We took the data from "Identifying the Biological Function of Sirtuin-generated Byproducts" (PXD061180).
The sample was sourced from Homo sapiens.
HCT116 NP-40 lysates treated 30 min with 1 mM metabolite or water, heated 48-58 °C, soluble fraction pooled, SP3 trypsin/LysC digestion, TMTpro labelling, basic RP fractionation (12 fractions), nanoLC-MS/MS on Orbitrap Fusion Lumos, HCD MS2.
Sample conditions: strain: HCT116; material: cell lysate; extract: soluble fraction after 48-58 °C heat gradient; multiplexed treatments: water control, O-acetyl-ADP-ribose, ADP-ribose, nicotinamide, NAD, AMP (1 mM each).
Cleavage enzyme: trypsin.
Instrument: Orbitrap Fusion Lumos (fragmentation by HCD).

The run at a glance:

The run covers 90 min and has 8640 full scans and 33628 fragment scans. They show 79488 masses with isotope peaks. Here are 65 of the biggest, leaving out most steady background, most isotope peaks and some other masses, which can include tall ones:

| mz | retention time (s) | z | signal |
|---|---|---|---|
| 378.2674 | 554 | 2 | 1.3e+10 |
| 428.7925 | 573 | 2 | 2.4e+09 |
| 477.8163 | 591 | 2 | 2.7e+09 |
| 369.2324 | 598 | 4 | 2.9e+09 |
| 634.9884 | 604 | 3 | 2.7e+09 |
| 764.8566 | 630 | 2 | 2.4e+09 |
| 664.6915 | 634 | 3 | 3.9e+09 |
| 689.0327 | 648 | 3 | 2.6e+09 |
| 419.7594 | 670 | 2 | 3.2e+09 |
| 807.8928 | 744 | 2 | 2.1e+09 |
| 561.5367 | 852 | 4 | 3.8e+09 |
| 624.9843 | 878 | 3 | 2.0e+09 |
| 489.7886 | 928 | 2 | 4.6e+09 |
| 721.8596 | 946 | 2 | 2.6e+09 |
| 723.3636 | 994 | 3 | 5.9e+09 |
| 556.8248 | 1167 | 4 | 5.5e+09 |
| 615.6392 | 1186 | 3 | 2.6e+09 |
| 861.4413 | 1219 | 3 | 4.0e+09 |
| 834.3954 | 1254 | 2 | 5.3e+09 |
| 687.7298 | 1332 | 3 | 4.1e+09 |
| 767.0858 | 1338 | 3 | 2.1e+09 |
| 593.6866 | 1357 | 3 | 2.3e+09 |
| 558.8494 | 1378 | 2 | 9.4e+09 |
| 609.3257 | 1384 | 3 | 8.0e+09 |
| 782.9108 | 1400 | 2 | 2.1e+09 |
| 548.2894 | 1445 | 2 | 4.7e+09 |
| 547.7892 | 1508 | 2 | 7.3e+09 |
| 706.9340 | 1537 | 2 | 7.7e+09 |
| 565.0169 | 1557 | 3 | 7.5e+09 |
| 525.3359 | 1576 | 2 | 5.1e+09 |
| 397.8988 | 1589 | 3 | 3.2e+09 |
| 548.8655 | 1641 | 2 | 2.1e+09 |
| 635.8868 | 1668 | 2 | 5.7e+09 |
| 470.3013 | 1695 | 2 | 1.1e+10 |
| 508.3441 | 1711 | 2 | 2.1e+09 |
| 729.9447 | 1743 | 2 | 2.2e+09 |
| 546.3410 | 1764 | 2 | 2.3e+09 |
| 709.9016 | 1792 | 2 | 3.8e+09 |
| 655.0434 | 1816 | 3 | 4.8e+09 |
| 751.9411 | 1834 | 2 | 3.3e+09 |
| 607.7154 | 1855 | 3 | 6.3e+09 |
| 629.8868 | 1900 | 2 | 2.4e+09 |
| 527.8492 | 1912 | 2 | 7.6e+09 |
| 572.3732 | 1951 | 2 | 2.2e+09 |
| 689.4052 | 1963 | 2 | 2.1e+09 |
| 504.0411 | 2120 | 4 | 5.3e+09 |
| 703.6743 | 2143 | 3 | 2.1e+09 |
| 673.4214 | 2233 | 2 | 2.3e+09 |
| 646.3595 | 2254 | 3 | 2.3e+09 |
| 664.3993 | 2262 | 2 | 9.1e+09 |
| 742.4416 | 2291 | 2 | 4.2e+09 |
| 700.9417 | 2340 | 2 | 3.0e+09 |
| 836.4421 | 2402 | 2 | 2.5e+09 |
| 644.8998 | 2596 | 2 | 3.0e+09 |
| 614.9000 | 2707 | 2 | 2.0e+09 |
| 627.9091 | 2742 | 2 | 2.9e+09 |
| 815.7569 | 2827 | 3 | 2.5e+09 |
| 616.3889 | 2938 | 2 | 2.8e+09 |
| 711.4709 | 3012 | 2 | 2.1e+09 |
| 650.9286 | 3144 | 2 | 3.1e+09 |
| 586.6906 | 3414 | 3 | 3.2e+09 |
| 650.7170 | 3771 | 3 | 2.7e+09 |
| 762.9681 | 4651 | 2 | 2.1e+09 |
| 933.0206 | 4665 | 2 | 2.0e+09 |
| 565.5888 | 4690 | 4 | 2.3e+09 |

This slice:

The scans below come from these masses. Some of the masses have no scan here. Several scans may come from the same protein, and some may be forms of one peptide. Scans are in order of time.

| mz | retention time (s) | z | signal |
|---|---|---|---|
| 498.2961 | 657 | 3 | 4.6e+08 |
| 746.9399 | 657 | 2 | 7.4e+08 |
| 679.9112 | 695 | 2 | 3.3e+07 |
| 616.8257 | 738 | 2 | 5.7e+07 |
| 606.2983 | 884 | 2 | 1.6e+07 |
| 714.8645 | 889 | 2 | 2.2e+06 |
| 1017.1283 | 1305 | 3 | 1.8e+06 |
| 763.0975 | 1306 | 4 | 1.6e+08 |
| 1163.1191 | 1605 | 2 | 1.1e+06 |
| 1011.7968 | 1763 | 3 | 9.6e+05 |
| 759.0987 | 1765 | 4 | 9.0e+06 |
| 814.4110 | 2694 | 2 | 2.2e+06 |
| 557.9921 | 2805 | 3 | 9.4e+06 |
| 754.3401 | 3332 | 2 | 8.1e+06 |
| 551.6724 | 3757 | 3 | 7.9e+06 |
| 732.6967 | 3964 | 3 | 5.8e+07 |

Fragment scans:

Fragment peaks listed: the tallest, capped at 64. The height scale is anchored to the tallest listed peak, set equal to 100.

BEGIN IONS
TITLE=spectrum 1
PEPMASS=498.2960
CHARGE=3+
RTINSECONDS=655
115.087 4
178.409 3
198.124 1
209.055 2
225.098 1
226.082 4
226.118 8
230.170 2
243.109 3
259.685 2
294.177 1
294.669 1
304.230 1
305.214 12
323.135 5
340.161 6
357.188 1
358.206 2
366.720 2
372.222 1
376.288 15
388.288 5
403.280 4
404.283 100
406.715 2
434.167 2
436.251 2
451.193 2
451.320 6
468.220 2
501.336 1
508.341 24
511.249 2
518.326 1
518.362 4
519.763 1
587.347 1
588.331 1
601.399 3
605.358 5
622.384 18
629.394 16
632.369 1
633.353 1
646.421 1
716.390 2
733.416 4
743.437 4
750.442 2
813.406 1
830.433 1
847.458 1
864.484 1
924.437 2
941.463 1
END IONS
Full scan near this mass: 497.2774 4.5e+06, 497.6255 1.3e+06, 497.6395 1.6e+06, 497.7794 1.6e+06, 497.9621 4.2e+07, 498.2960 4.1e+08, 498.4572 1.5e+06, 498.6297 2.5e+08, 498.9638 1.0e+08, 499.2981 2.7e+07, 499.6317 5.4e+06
Best candidate: [TMTpro]-VPQNQNGK[TMTpro]
Estimated probability: 99%
Could also be: none found
Peak annotations:
mz,ion
404.283,b1
508.341,y2
622.384,y3
629.394,b3
376.288,a1
305.214,intact tag
226.118,internal PQ
451.320,y1
340.161,internal PQN
605.358,y3-NH3
733.416,y4-NH3
743.437,b4
243.109,internal QN
601.399,a3
750.442,y4
468.220,internal PQNQ
847.458,y5-NH3
198.124,internal PQ-CO
501.336,b2
864.484,y5

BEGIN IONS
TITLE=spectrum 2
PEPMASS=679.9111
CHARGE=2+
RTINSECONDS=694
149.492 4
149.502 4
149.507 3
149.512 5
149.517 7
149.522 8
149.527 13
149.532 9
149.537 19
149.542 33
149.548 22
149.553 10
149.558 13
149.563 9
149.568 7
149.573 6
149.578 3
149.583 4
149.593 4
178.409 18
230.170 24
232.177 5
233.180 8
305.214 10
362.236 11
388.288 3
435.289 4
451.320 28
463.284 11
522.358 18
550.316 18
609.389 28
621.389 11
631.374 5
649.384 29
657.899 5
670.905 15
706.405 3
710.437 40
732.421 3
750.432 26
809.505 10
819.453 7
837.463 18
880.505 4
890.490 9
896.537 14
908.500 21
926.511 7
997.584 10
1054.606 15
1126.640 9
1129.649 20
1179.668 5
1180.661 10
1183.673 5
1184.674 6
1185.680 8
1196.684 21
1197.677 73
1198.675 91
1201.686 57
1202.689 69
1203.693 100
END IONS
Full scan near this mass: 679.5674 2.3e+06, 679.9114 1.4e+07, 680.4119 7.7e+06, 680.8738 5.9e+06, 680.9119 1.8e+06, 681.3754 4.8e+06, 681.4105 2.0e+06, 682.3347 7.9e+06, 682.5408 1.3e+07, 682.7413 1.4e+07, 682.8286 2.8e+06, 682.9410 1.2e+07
Best candidate: [TMTpro]-GTSVTSAK[TMTpro]
Estimated probability: 99%
Could also be: none found
Peak annotations:
mz,ion
710.437,y4
649.384,b4
451.320,y1
609.389,y3
750.432,b5
908.500,b7
837.463,b6
550.316,b3
522.358,y2
670.905,p-H2O++
896.537,y6
463.284,b2
362.236,b1
621.389,a4
305.214,intact tag
997.584,y7
809.505,y5
890.490,b7-H2O
819.453,b6-H2O
631.374,b4-H2O
880.505,a7
435.289,a2
732.421,b5-H2O

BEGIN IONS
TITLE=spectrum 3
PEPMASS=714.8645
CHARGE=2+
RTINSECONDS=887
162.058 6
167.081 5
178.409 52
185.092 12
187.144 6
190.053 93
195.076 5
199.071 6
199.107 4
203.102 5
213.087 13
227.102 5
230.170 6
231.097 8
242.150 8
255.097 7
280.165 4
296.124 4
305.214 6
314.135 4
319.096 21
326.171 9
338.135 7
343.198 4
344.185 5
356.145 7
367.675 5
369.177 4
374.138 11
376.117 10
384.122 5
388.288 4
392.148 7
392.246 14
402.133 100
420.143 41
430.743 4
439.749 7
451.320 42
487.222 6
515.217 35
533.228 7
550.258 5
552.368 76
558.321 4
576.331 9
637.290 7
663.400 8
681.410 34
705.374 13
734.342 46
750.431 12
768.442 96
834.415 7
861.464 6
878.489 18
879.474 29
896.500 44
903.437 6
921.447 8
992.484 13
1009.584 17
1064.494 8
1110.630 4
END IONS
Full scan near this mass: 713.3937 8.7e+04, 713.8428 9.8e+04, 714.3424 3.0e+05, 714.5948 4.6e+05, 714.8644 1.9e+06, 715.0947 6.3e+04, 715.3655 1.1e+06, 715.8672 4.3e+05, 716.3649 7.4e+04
Best candidate: [Acetyl]-M[Oxidation]ETLQSETK[TMTpro]
Estimated probability: 99%
Could also be: none found
Peak annotations:
mz,ion
402.133,b3-H2O
768.442,y4
190.053,b1
552.368,y2
896.500,y5
451.320,y1
420.143,b3
515.217,b4-H2O
681.410,y3
879.474,y5-NH3
319.096,b2
878.489,y5-H2O
1009.584,y6
213.087,internal ET-H2O
750.431,y4-H2O
242.150,internal LQ
663.400,y3-H2O
231.097,internal ET
356.145,b3-CH4SO
439.749,y5-H2O++
533.228,b4
392.148,a3
255.097,b2-CH4SO
305.214,intact tag
162.058,a1
203.102,internal ET-CO
343.198,internal TLQ
1110.630,y7
Likely interfering peptide: [TMTpro]-SPSEESAPTTSPESVSGSVPSSGSSGR (4+), giving y6 550.258, b3 576.331, y7 637.290, b4 705.374, y8 734.342, b5 834.415, b6 921.447, b7 992.484, y12 1064.494

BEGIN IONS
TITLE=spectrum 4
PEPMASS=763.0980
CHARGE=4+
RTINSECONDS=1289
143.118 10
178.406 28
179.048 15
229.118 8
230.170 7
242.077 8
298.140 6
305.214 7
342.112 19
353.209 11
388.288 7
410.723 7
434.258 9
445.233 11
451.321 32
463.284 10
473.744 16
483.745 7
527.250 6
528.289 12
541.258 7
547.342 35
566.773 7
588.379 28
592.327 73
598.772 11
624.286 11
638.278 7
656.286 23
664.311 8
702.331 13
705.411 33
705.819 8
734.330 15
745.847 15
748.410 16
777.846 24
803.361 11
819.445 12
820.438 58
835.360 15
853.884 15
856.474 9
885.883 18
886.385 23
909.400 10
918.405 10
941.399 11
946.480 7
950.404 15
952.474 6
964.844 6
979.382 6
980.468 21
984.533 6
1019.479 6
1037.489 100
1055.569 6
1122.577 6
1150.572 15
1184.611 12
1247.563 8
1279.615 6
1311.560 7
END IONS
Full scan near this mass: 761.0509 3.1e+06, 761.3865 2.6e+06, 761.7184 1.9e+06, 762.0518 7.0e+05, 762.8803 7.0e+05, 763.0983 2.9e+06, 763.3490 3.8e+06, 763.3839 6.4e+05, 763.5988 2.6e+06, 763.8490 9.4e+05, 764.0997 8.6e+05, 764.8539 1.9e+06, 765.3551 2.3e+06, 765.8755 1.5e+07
Best candidate: [TMTpro]-GTELDC[Carbamidomethyl]GIETDSGVDDDM[Oxidation]AC[Carbamidomethyl]HK[TMTpro]
Estimated probability: 99%
Could also be: none found
Peak annotations:
mz,ion
1037.489,b7
592.327,b3
820.438,b5
705.411,b4
451.321,y1
588.379,y2
777.846,y11++
656.286,y8++
886.385,y13++ 13C
980.468,b6
885.883,y13++
748.410,y3
853.884,y13-CH4SO++
835.360,y12++
745.847,y11-CH4SO++
1150.572,b8
734.330,y10++
950.404,y14++
702.331,y10-CH4SO++
819.445,y4
941.399,y14-H2O++
624.286,y8-CH4SO++
803.361,y12-CH4SO++
598.772,y7++
463.284,b2
918.405,y14-CH4SO++
1247.563,y8-CH4SO
229.118,internal LD
705.819,y9++
483.745,y5++
305.214,intact tag
541.258,y6++
1311.560,y8
566.773,y7-CH4SO++
1122.577,a8
952.474,a6
1019.479,b7-H2O
1279.615,b9

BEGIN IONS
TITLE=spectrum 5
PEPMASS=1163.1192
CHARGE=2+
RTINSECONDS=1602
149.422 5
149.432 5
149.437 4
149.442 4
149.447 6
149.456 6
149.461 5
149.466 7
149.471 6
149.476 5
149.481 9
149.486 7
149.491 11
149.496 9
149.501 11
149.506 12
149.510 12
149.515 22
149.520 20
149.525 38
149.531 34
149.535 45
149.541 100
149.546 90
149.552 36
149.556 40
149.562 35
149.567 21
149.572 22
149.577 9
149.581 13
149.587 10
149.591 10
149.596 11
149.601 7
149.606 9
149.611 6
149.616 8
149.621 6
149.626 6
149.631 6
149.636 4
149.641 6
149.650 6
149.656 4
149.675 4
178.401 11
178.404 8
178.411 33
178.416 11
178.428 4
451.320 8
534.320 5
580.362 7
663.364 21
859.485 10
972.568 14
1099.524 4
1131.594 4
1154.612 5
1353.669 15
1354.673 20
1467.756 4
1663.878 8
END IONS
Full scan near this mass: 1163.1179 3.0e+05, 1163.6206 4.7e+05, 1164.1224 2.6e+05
Best candidate: [TMTpro]-TQEPVLPEDTTTEEK[TMTpro]
Estimated probability: 90%
Could also be: none found
Peak annotations:
mz,ion
663.364,b3
1354.673,y9 13C
1353.669,y9
972.568,b6
859.485,b5
451.320,y1
580.362,y2
534.320,b2
1154.612,p-NH3++

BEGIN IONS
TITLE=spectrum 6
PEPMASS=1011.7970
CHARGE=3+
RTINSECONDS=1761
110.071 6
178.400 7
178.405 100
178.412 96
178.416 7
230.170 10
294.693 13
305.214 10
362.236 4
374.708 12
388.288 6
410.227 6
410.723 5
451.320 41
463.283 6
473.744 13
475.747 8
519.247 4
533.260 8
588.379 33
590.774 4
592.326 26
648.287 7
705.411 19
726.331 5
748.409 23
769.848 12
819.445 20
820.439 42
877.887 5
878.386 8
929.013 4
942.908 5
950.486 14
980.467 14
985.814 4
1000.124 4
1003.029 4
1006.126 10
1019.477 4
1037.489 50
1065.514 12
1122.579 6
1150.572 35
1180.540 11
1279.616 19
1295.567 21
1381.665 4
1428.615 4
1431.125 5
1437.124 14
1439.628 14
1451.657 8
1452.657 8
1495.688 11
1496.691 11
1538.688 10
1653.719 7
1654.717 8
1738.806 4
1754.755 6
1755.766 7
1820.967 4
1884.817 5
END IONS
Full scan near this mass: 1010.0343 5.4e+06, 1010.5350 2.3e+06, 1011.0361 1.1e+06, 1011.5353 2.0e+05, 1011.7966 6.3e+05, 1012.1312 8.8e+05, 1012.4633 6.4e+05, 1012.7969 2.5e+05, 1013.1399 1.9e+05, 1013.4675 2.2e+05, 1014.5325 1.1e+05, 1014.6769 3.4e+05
Against scan 4, this peptide measures about 15.99 Da lighter. Recurring here: scan 4's b6, b7, b8, b9, y1, y2, y3 and y4. Shifted by that mass, divided by the ion's charge: scan 4's y5++ to 475.747, y6++ to 533.260, y7++ to 590.774, y8 to 1295.567, y8++ to 648.287.
Best candidate: [TMTpro]-GTELDC[Carbamidomethyl]GIETDSGVDDDMAC[Carbamidomethyl]HK[TMTpro]
Estimated probability: 99%
Could also be: none found
Peak annotations:
mz,ion
1037.489,b7
820.439,b5
451.320,y1
1150.572,b8
588.379,y2
592.326,b3
748.409,y3
1295.567,y8
819.445,y4
1279.616,b9
705.411,b4
980.467,b6
950.486,y5
294.693,y2++
374.708,y3++
769.848,y11++
1065.514,y6
1496.691,b11 13C
1495.688,b11
1180.540,y7
1538.688,y11
1006.126,p-NH3+++
305.214,intact tag
878.386,y13++ 13C
1452.657,y10 13C
1654.717,y12 13C
533.260,y6++
475.747,y5++
1451.657,y10
648.287,y8++
1755.766,y13 13C
1653.719,y12
410.227,y4++
110.071,imm H
463.283,b2
1754.755,y13
1122.579,a8
726.331,y10++
877.887,y13++
590.774,y7++
362.236,b1
1738.806,b14
1019.477,b7-H2O

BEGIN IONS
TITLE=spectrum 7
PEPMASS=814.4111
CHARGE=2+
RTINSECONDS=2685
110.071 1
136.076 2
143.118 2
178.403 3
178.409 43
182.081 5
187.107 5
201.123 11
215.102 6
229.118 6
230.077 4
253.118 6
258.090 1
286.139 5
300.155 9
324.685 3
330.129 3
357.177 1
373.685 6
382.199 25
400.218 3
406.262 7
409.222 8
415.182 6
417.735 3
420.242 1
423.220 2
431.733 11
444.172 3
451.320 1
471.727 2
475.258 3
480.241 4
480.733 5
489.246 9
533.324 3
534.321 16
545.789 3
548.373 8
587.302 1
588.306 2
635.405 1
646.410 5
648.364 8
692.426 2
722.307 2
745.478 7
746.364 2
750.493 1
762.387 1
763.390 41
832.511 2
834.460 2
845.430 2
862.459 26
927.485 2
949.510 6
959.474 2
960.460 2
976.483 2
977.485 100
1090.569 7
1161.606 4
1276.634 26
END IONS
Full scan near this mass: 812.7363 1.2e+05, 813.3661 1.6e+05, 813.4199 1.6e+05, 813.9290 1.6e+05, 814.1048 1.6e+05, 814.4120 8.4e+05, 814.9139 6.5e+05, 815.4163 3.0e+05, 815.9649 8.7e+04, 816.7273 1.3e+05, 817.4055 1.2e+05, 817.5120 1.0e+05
Best candidate: [TMTpro]-TQNDVDIADVAY
Estimated probability: 99%
Could also be: none found
Peak annotations:
mz,ion
977.485,b6
763.390,b4
862.459,b5
1276.634,b9
534.321,b2
201.123,internal DI-CO
300.155,internal DIA
648.364,b3
1090.569,b7
406.262,b1
229.118,internal DI
215.102,internal DV
415.182,internal DIAD
253.118,y2
187.107,internal DV-CO
286.139,internal ADV
182.081,y1
230.077,internal ND
1161.606,b8
444.172,internal NDVD
330.129,internal DVD
960.460,b6-NH3
746.364,b4-NH3
845.430,b5-NH3
959.474,b6-H2O
136.076,imm Y
834.460,a5
357.177,internal ADVA

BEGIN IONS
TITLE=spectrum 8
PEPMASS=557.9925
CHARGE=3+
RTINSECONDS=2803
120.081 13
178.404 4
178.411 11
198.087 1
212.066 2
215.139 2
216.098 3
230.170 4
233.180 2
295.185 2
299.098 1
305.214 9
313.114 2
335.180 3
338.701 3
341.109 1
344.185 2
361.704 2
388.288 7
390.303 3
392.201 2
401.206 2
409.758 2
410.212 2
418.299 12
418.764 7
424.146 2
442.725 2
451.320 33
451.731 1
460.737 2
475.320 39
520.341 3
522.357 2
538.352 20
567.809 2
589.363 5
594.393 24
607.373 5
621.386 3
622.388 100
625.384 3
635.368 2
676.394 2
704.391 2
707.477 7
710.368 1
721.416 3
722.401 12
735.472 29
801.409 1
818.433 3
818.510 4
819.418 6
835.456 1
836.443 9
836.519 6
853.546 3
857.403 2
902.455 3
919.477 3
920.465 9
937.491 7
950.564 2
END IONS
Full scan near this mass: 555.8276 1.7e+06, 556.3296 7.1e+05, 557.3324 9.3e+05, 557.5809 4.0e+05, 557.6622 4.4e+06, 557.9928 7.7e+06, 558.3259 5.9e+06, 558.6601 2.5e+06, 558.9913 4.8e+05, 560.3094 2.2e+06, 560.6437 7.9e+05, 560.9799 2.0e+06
Best candidate: [TMTpro]-LGFITNN[Ammonia-loss]SSK[TMTpro]
Estimated probability: 90%
Could also be: none found
Peak annotations:
mz,ion
622.388,b3
475.320,b2
451.320,y1
735.472,b4
594.393,a3
538.352,y2
120.081,imm F
418.299,b1
722.401,y4
305.214,intact tag
836.443,y5
920.465,y6-NH3
937.491,y6
707.477,a4
836.519,b5
819.418,y5-NH3
607.373,y3-H2O
818.510,b5-H2O
216.098,internal TN
390.303,a1
625.384,y3
520.341,y2-H2O
919.477,y6-H2O
818.433,y5-H2O
215.139,internal IT
950.564,b6
460.737,y6-NH3++
361.704,y4++
410.212,y5-NH3++
313.114,internal TNN[Ammonia-loss]
704.391,y4-H2O
212.066,internal NN[Ammonia-loss]
198.087,internal TN-H2O
299.098,internal NN[Ammonia-loss]S

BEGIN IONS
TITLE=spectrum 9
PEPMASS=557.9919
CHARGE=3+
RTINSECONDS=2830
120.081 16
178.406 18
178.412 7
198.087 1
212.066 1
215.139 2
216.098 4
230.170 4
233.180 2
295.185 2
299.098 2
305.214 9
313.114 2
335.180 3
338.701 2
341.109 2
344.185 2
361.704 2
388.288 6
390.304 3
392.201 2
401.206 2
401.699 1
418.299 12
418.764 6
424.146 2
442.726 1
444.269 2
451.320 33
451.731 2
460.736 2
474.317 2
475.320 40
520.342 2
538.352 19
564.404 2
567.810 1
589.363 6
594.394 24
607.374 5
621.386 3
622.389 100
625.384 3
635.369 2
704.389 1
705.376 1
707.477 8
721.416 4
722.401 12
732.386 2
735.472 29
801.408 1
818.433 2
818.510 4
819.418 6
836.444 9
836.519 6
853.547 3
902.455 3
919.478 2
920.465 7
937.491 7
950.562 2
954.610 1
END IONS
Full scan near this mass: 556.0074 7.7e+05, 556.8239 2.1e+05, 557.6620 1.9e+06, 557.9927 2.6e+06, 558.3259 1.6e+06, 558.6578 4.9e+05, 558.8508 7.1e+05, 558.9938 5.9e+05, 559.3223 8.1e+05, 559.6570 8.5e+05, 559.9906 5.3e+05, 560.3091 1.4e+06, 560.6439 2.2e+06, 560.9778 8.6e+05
Same precursor as scan 8 and at about the same time. The peaks in common include that scan's b6, y1, y2, y3, y4, y4++, y5 and y6.
Best candidate: [TMTpro]-LGFITNN[Ammonia-loss]SSK[TMTpro]
Estimated probability: 90%
Could also be: none found
Peak annotations:
mz,ion
622.389,b3
475.320,b2
451.320,y1
735.472,b4
594.394,a3
538.352,y2
120.081,imm F
418.299,b1
722.401,y4
836.444,y5
305.214,intact tag
707.477,a4
920.465,y6-NH3
937.491,y6
836.519,b5
819.418,y5-NH3
607.374,y3-H2O
818.510,b5-H2O
216.098,internal TN
390.304,a1
625.384,y3
520.342,y2-H2O
919.478,y6-H2O
460.736,y6-NH3++
313.114,internal TNN[Ammonia-loss]
950.562,b6
361.704,y4++
215.139,internal IT
299.098,internal NN[Ammonia-loss]S
818.433,y5-H2O
212.066,internal NN[Ammonia-loss]
705.376,y4-NH3
704.389,y4-H2O
198.087,internal TN-H2O

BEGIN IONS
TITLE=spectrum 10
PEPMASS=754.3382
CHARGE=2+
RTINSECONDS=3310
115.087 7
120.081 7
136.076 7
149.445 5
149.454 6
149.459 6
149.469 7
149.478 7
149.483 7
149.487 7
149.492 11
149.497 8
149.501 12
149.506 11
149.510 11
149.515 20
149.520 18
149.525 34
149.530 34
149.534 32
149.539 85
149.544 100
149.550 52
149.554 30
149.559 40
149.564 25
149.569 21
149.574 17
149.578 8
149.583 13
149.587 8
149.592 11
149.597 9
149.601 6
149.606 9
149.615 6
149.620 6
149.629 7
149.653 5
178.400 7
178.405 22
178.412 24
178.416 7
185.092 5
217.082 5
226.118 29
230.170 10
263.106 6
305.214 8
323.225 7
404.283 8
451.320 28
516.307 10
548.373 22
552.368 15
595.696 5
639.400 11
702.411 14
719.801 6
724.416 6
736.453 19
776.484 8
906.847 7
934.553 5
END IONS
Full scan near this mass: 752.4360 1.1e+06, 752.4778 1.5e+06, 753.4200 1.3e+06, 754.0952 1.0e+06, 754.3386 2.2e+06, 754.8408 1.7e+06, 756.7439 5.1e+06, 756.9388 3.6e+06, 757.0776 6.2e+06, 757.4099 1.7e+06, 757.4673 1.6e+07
Best candidate: not identified

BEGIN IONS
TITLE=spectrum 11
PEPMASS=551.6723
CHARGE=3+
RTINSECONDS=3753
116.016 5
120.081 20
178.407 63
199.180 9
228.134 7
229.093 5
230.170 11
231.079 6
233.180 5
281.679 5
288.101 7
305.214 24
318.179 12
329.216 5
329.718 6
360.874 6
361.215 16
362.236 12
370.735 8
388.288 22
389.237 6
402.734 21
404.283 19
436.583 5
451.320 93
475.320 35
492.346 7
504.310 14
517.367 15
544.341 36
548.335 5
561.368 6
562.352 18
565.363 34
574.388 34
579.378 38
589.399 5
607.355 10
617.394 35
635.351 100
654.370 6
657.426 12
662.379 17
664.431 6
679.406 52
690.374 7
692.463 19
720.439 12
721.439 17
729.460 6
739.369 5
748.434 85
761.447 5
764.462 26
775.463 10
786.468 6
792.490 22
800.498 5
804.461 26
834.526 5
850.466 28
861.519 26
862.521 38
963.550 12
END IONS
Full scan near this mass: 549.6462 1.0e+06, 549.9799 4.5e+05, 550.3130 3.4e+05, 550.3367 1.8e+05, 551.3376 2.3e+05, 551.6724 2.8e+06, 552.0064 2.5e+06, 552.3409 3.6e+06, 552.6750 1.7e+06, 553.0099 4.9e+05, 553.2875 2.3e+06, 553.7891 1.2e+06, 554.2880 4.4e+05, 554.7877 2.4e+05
Best candidate: [TMTpro]-GLC[Carbamidomethyl]IIINNK[TMTpro]
Estimated probability: 99%
Could also be: none found
Peak annotations:
mz,ion
635.351,b3
451.320,y1
748.434,b4
679.406,y3
475.320,b2
565.363,y2
861.519,b5
305.214,intact tag
792.490,y4
662.379,y3-NH3
720.439,a4
362.236,b1
775.463,y4-NH3
607.355,a3
228.134,internal IN
548.335,y2-NH3
229.093,internal NN

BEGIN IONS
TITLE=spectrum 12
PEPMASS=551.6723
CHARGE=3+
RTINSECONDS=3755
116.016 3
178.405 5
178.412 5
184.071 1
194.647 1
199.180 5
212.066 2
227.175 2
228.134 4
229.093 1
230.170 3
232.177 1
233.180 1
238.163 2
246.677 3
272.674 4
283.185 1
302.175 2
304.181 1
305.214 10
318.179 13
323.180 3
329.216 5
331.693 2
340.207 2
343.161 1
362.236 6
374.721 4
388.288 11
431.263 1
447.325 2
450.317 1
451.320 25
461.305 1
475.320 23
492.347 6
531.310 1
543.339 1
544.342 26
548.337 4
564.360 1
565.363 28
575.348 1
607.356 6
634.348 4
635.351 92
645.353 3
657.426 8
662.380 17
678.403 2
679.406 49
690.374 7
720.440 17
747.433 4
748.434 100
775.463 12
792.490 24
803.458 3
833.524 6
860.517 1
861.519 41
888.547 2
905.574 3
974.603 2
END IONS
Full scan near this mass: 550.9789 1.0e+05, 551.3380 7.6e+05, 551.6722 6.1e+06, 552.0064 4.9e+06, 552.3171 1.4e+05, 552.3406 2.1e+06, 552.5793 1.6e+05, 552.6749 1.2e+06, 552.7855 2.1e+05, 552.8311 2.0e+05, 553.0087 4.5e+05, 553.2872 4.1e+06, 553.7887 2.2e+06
The same precursor as scan 11 and at about the same time. Shared peaks include scan 11's b2, b3, b4, b5, y1, y2, y3 and y4.
Best candidate: [TMTpro]-GLC[Carbamidomethyl]IIINNK[TMTpro]
Estimated probability: 99%
Could also be: none found
Peak annotations:
mz,ion
748.434,b4
635.351,b3
679.406,y3
861.519,b5
565.363,y2
451.320,y1
792.490,y4
475.320,b2
720.440,a4
662.380,y3-NH3
775.463,y4-NH3
305.214,intact tag
607.356,a3
362.236,b1
833.524,a5
199.180,internal II-CO
548.337,y2-NH3
228.134,internal IN
905.574,y5
331.693,y3-NH3++
974.603,b6
888.547,y5-NH3
447.325,a2
227.175,internal II
340.207,y3++
229.093,internal NN
431.263,y8+++
283.185,y2++

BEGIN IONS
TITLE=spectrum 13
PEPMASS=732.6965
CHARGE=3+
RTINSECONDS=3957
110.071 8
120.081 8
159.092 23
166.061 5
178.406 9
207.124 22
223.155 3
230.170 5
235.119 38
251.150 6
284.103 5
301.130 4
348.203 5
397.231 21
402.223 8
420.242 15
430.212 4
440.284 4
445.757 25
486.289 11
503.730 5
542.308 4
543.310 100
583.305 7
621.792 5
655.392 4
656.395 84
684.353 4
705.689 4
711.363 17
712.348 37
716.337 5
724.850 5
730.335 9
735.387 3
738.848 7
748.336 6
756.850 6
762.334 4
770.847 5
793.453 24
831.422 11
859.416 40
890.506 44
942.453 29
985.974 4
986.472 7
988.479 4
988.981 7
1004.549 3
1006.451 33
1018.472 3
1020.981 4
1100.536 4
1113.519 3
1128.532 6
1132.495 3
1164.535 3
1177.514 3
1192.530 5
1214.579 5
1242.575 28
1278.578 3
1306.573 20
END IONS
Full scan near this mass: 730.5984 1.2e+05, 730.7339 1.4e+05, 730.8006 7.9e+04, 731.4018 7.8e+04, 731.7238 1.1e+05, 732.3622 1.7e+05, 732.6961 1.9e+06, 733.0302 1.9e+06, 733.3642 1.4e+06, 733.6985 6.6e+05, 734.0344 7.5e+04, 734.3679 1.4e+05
Best candidate: none found

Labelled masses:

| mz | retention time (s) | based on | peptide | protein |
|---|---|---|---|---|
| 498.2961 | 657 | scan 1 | [TMTpro]-VPQNQNGK[TMTpro] | NCL |
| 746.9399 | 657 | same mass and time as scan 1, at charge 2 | [TMTpro]-VPQNQNGK[TMTpro] | NCL |
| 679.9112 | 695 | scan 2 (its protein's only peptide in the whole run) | [TMTpro]-GTSVTSAK[TMTpro] | BPHL (rests on one peptide) |
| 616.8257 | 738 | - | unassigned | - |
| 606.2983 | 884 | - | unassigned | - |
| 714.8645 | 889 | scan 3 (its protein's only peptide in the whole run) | [Acetyl]-M[Oxidation]ETLQSETK[TMTpro] | CYREN (rests on one peptide) |
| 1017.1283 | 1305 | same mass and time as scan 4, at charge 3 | [TMTpro]-GTELDC[Carbamidomethyl]GIETDSGVDDDM[Oxidation]AC[Carbamidomethyl]HK[TMTpro] | CASP3 |
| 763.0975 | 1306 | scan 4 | [TMTpro]-GTELDC[Carbamidomethyl]GIETDSGVDDDM[Oxidation]AC[Carbamidomethyl]HK[TMTpro] | CASP3 |
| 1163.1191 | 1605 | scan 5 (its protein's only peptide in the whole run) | [TMTpro]-TQEPVLPEDTTTEEK[TMTpro] | SPEG (rests on one peptide) |
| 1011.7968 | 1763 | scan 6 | [TMTpro]-GTELDC[Carbamidomethyl]GIETDSGVDDDMAC[Carbamidomethyl]HK[TMTpro] | CASP3 |
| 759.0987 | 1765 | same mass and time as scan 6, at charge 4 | [TMTpro]-GTELDC[Carbamidomethyl]GIETDSGVDDDMAC[Carbamidomethyl]HK[TMTpro] | CASP3 |
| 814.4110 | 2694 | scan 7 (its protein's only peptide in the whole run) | [TMTpro]-TQNDVDIADVAY | EPCAM (rests on one peptide) |
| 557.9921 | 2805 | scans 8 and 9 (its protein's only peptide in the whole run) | [TMTpro]-LGFITNN[Ammonia-loss]SSK[TMTpro] | PGP (rests on one peptide) |
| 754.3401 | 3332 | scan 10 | unassigned | - |
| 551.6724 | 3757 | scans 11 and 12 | [TMTpro]-GLC[Carbamidomethyl]IIINNK[TMTpro] | CASP3 |
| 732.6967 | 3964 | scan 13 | unassigned | - |

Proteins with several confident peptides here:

- Scans 4, 6, 11 and 12: 2 peptides of Caspase-3 (CASP3, P42574). These scans cover residues 45-53 and 165-186 of its 277 residues.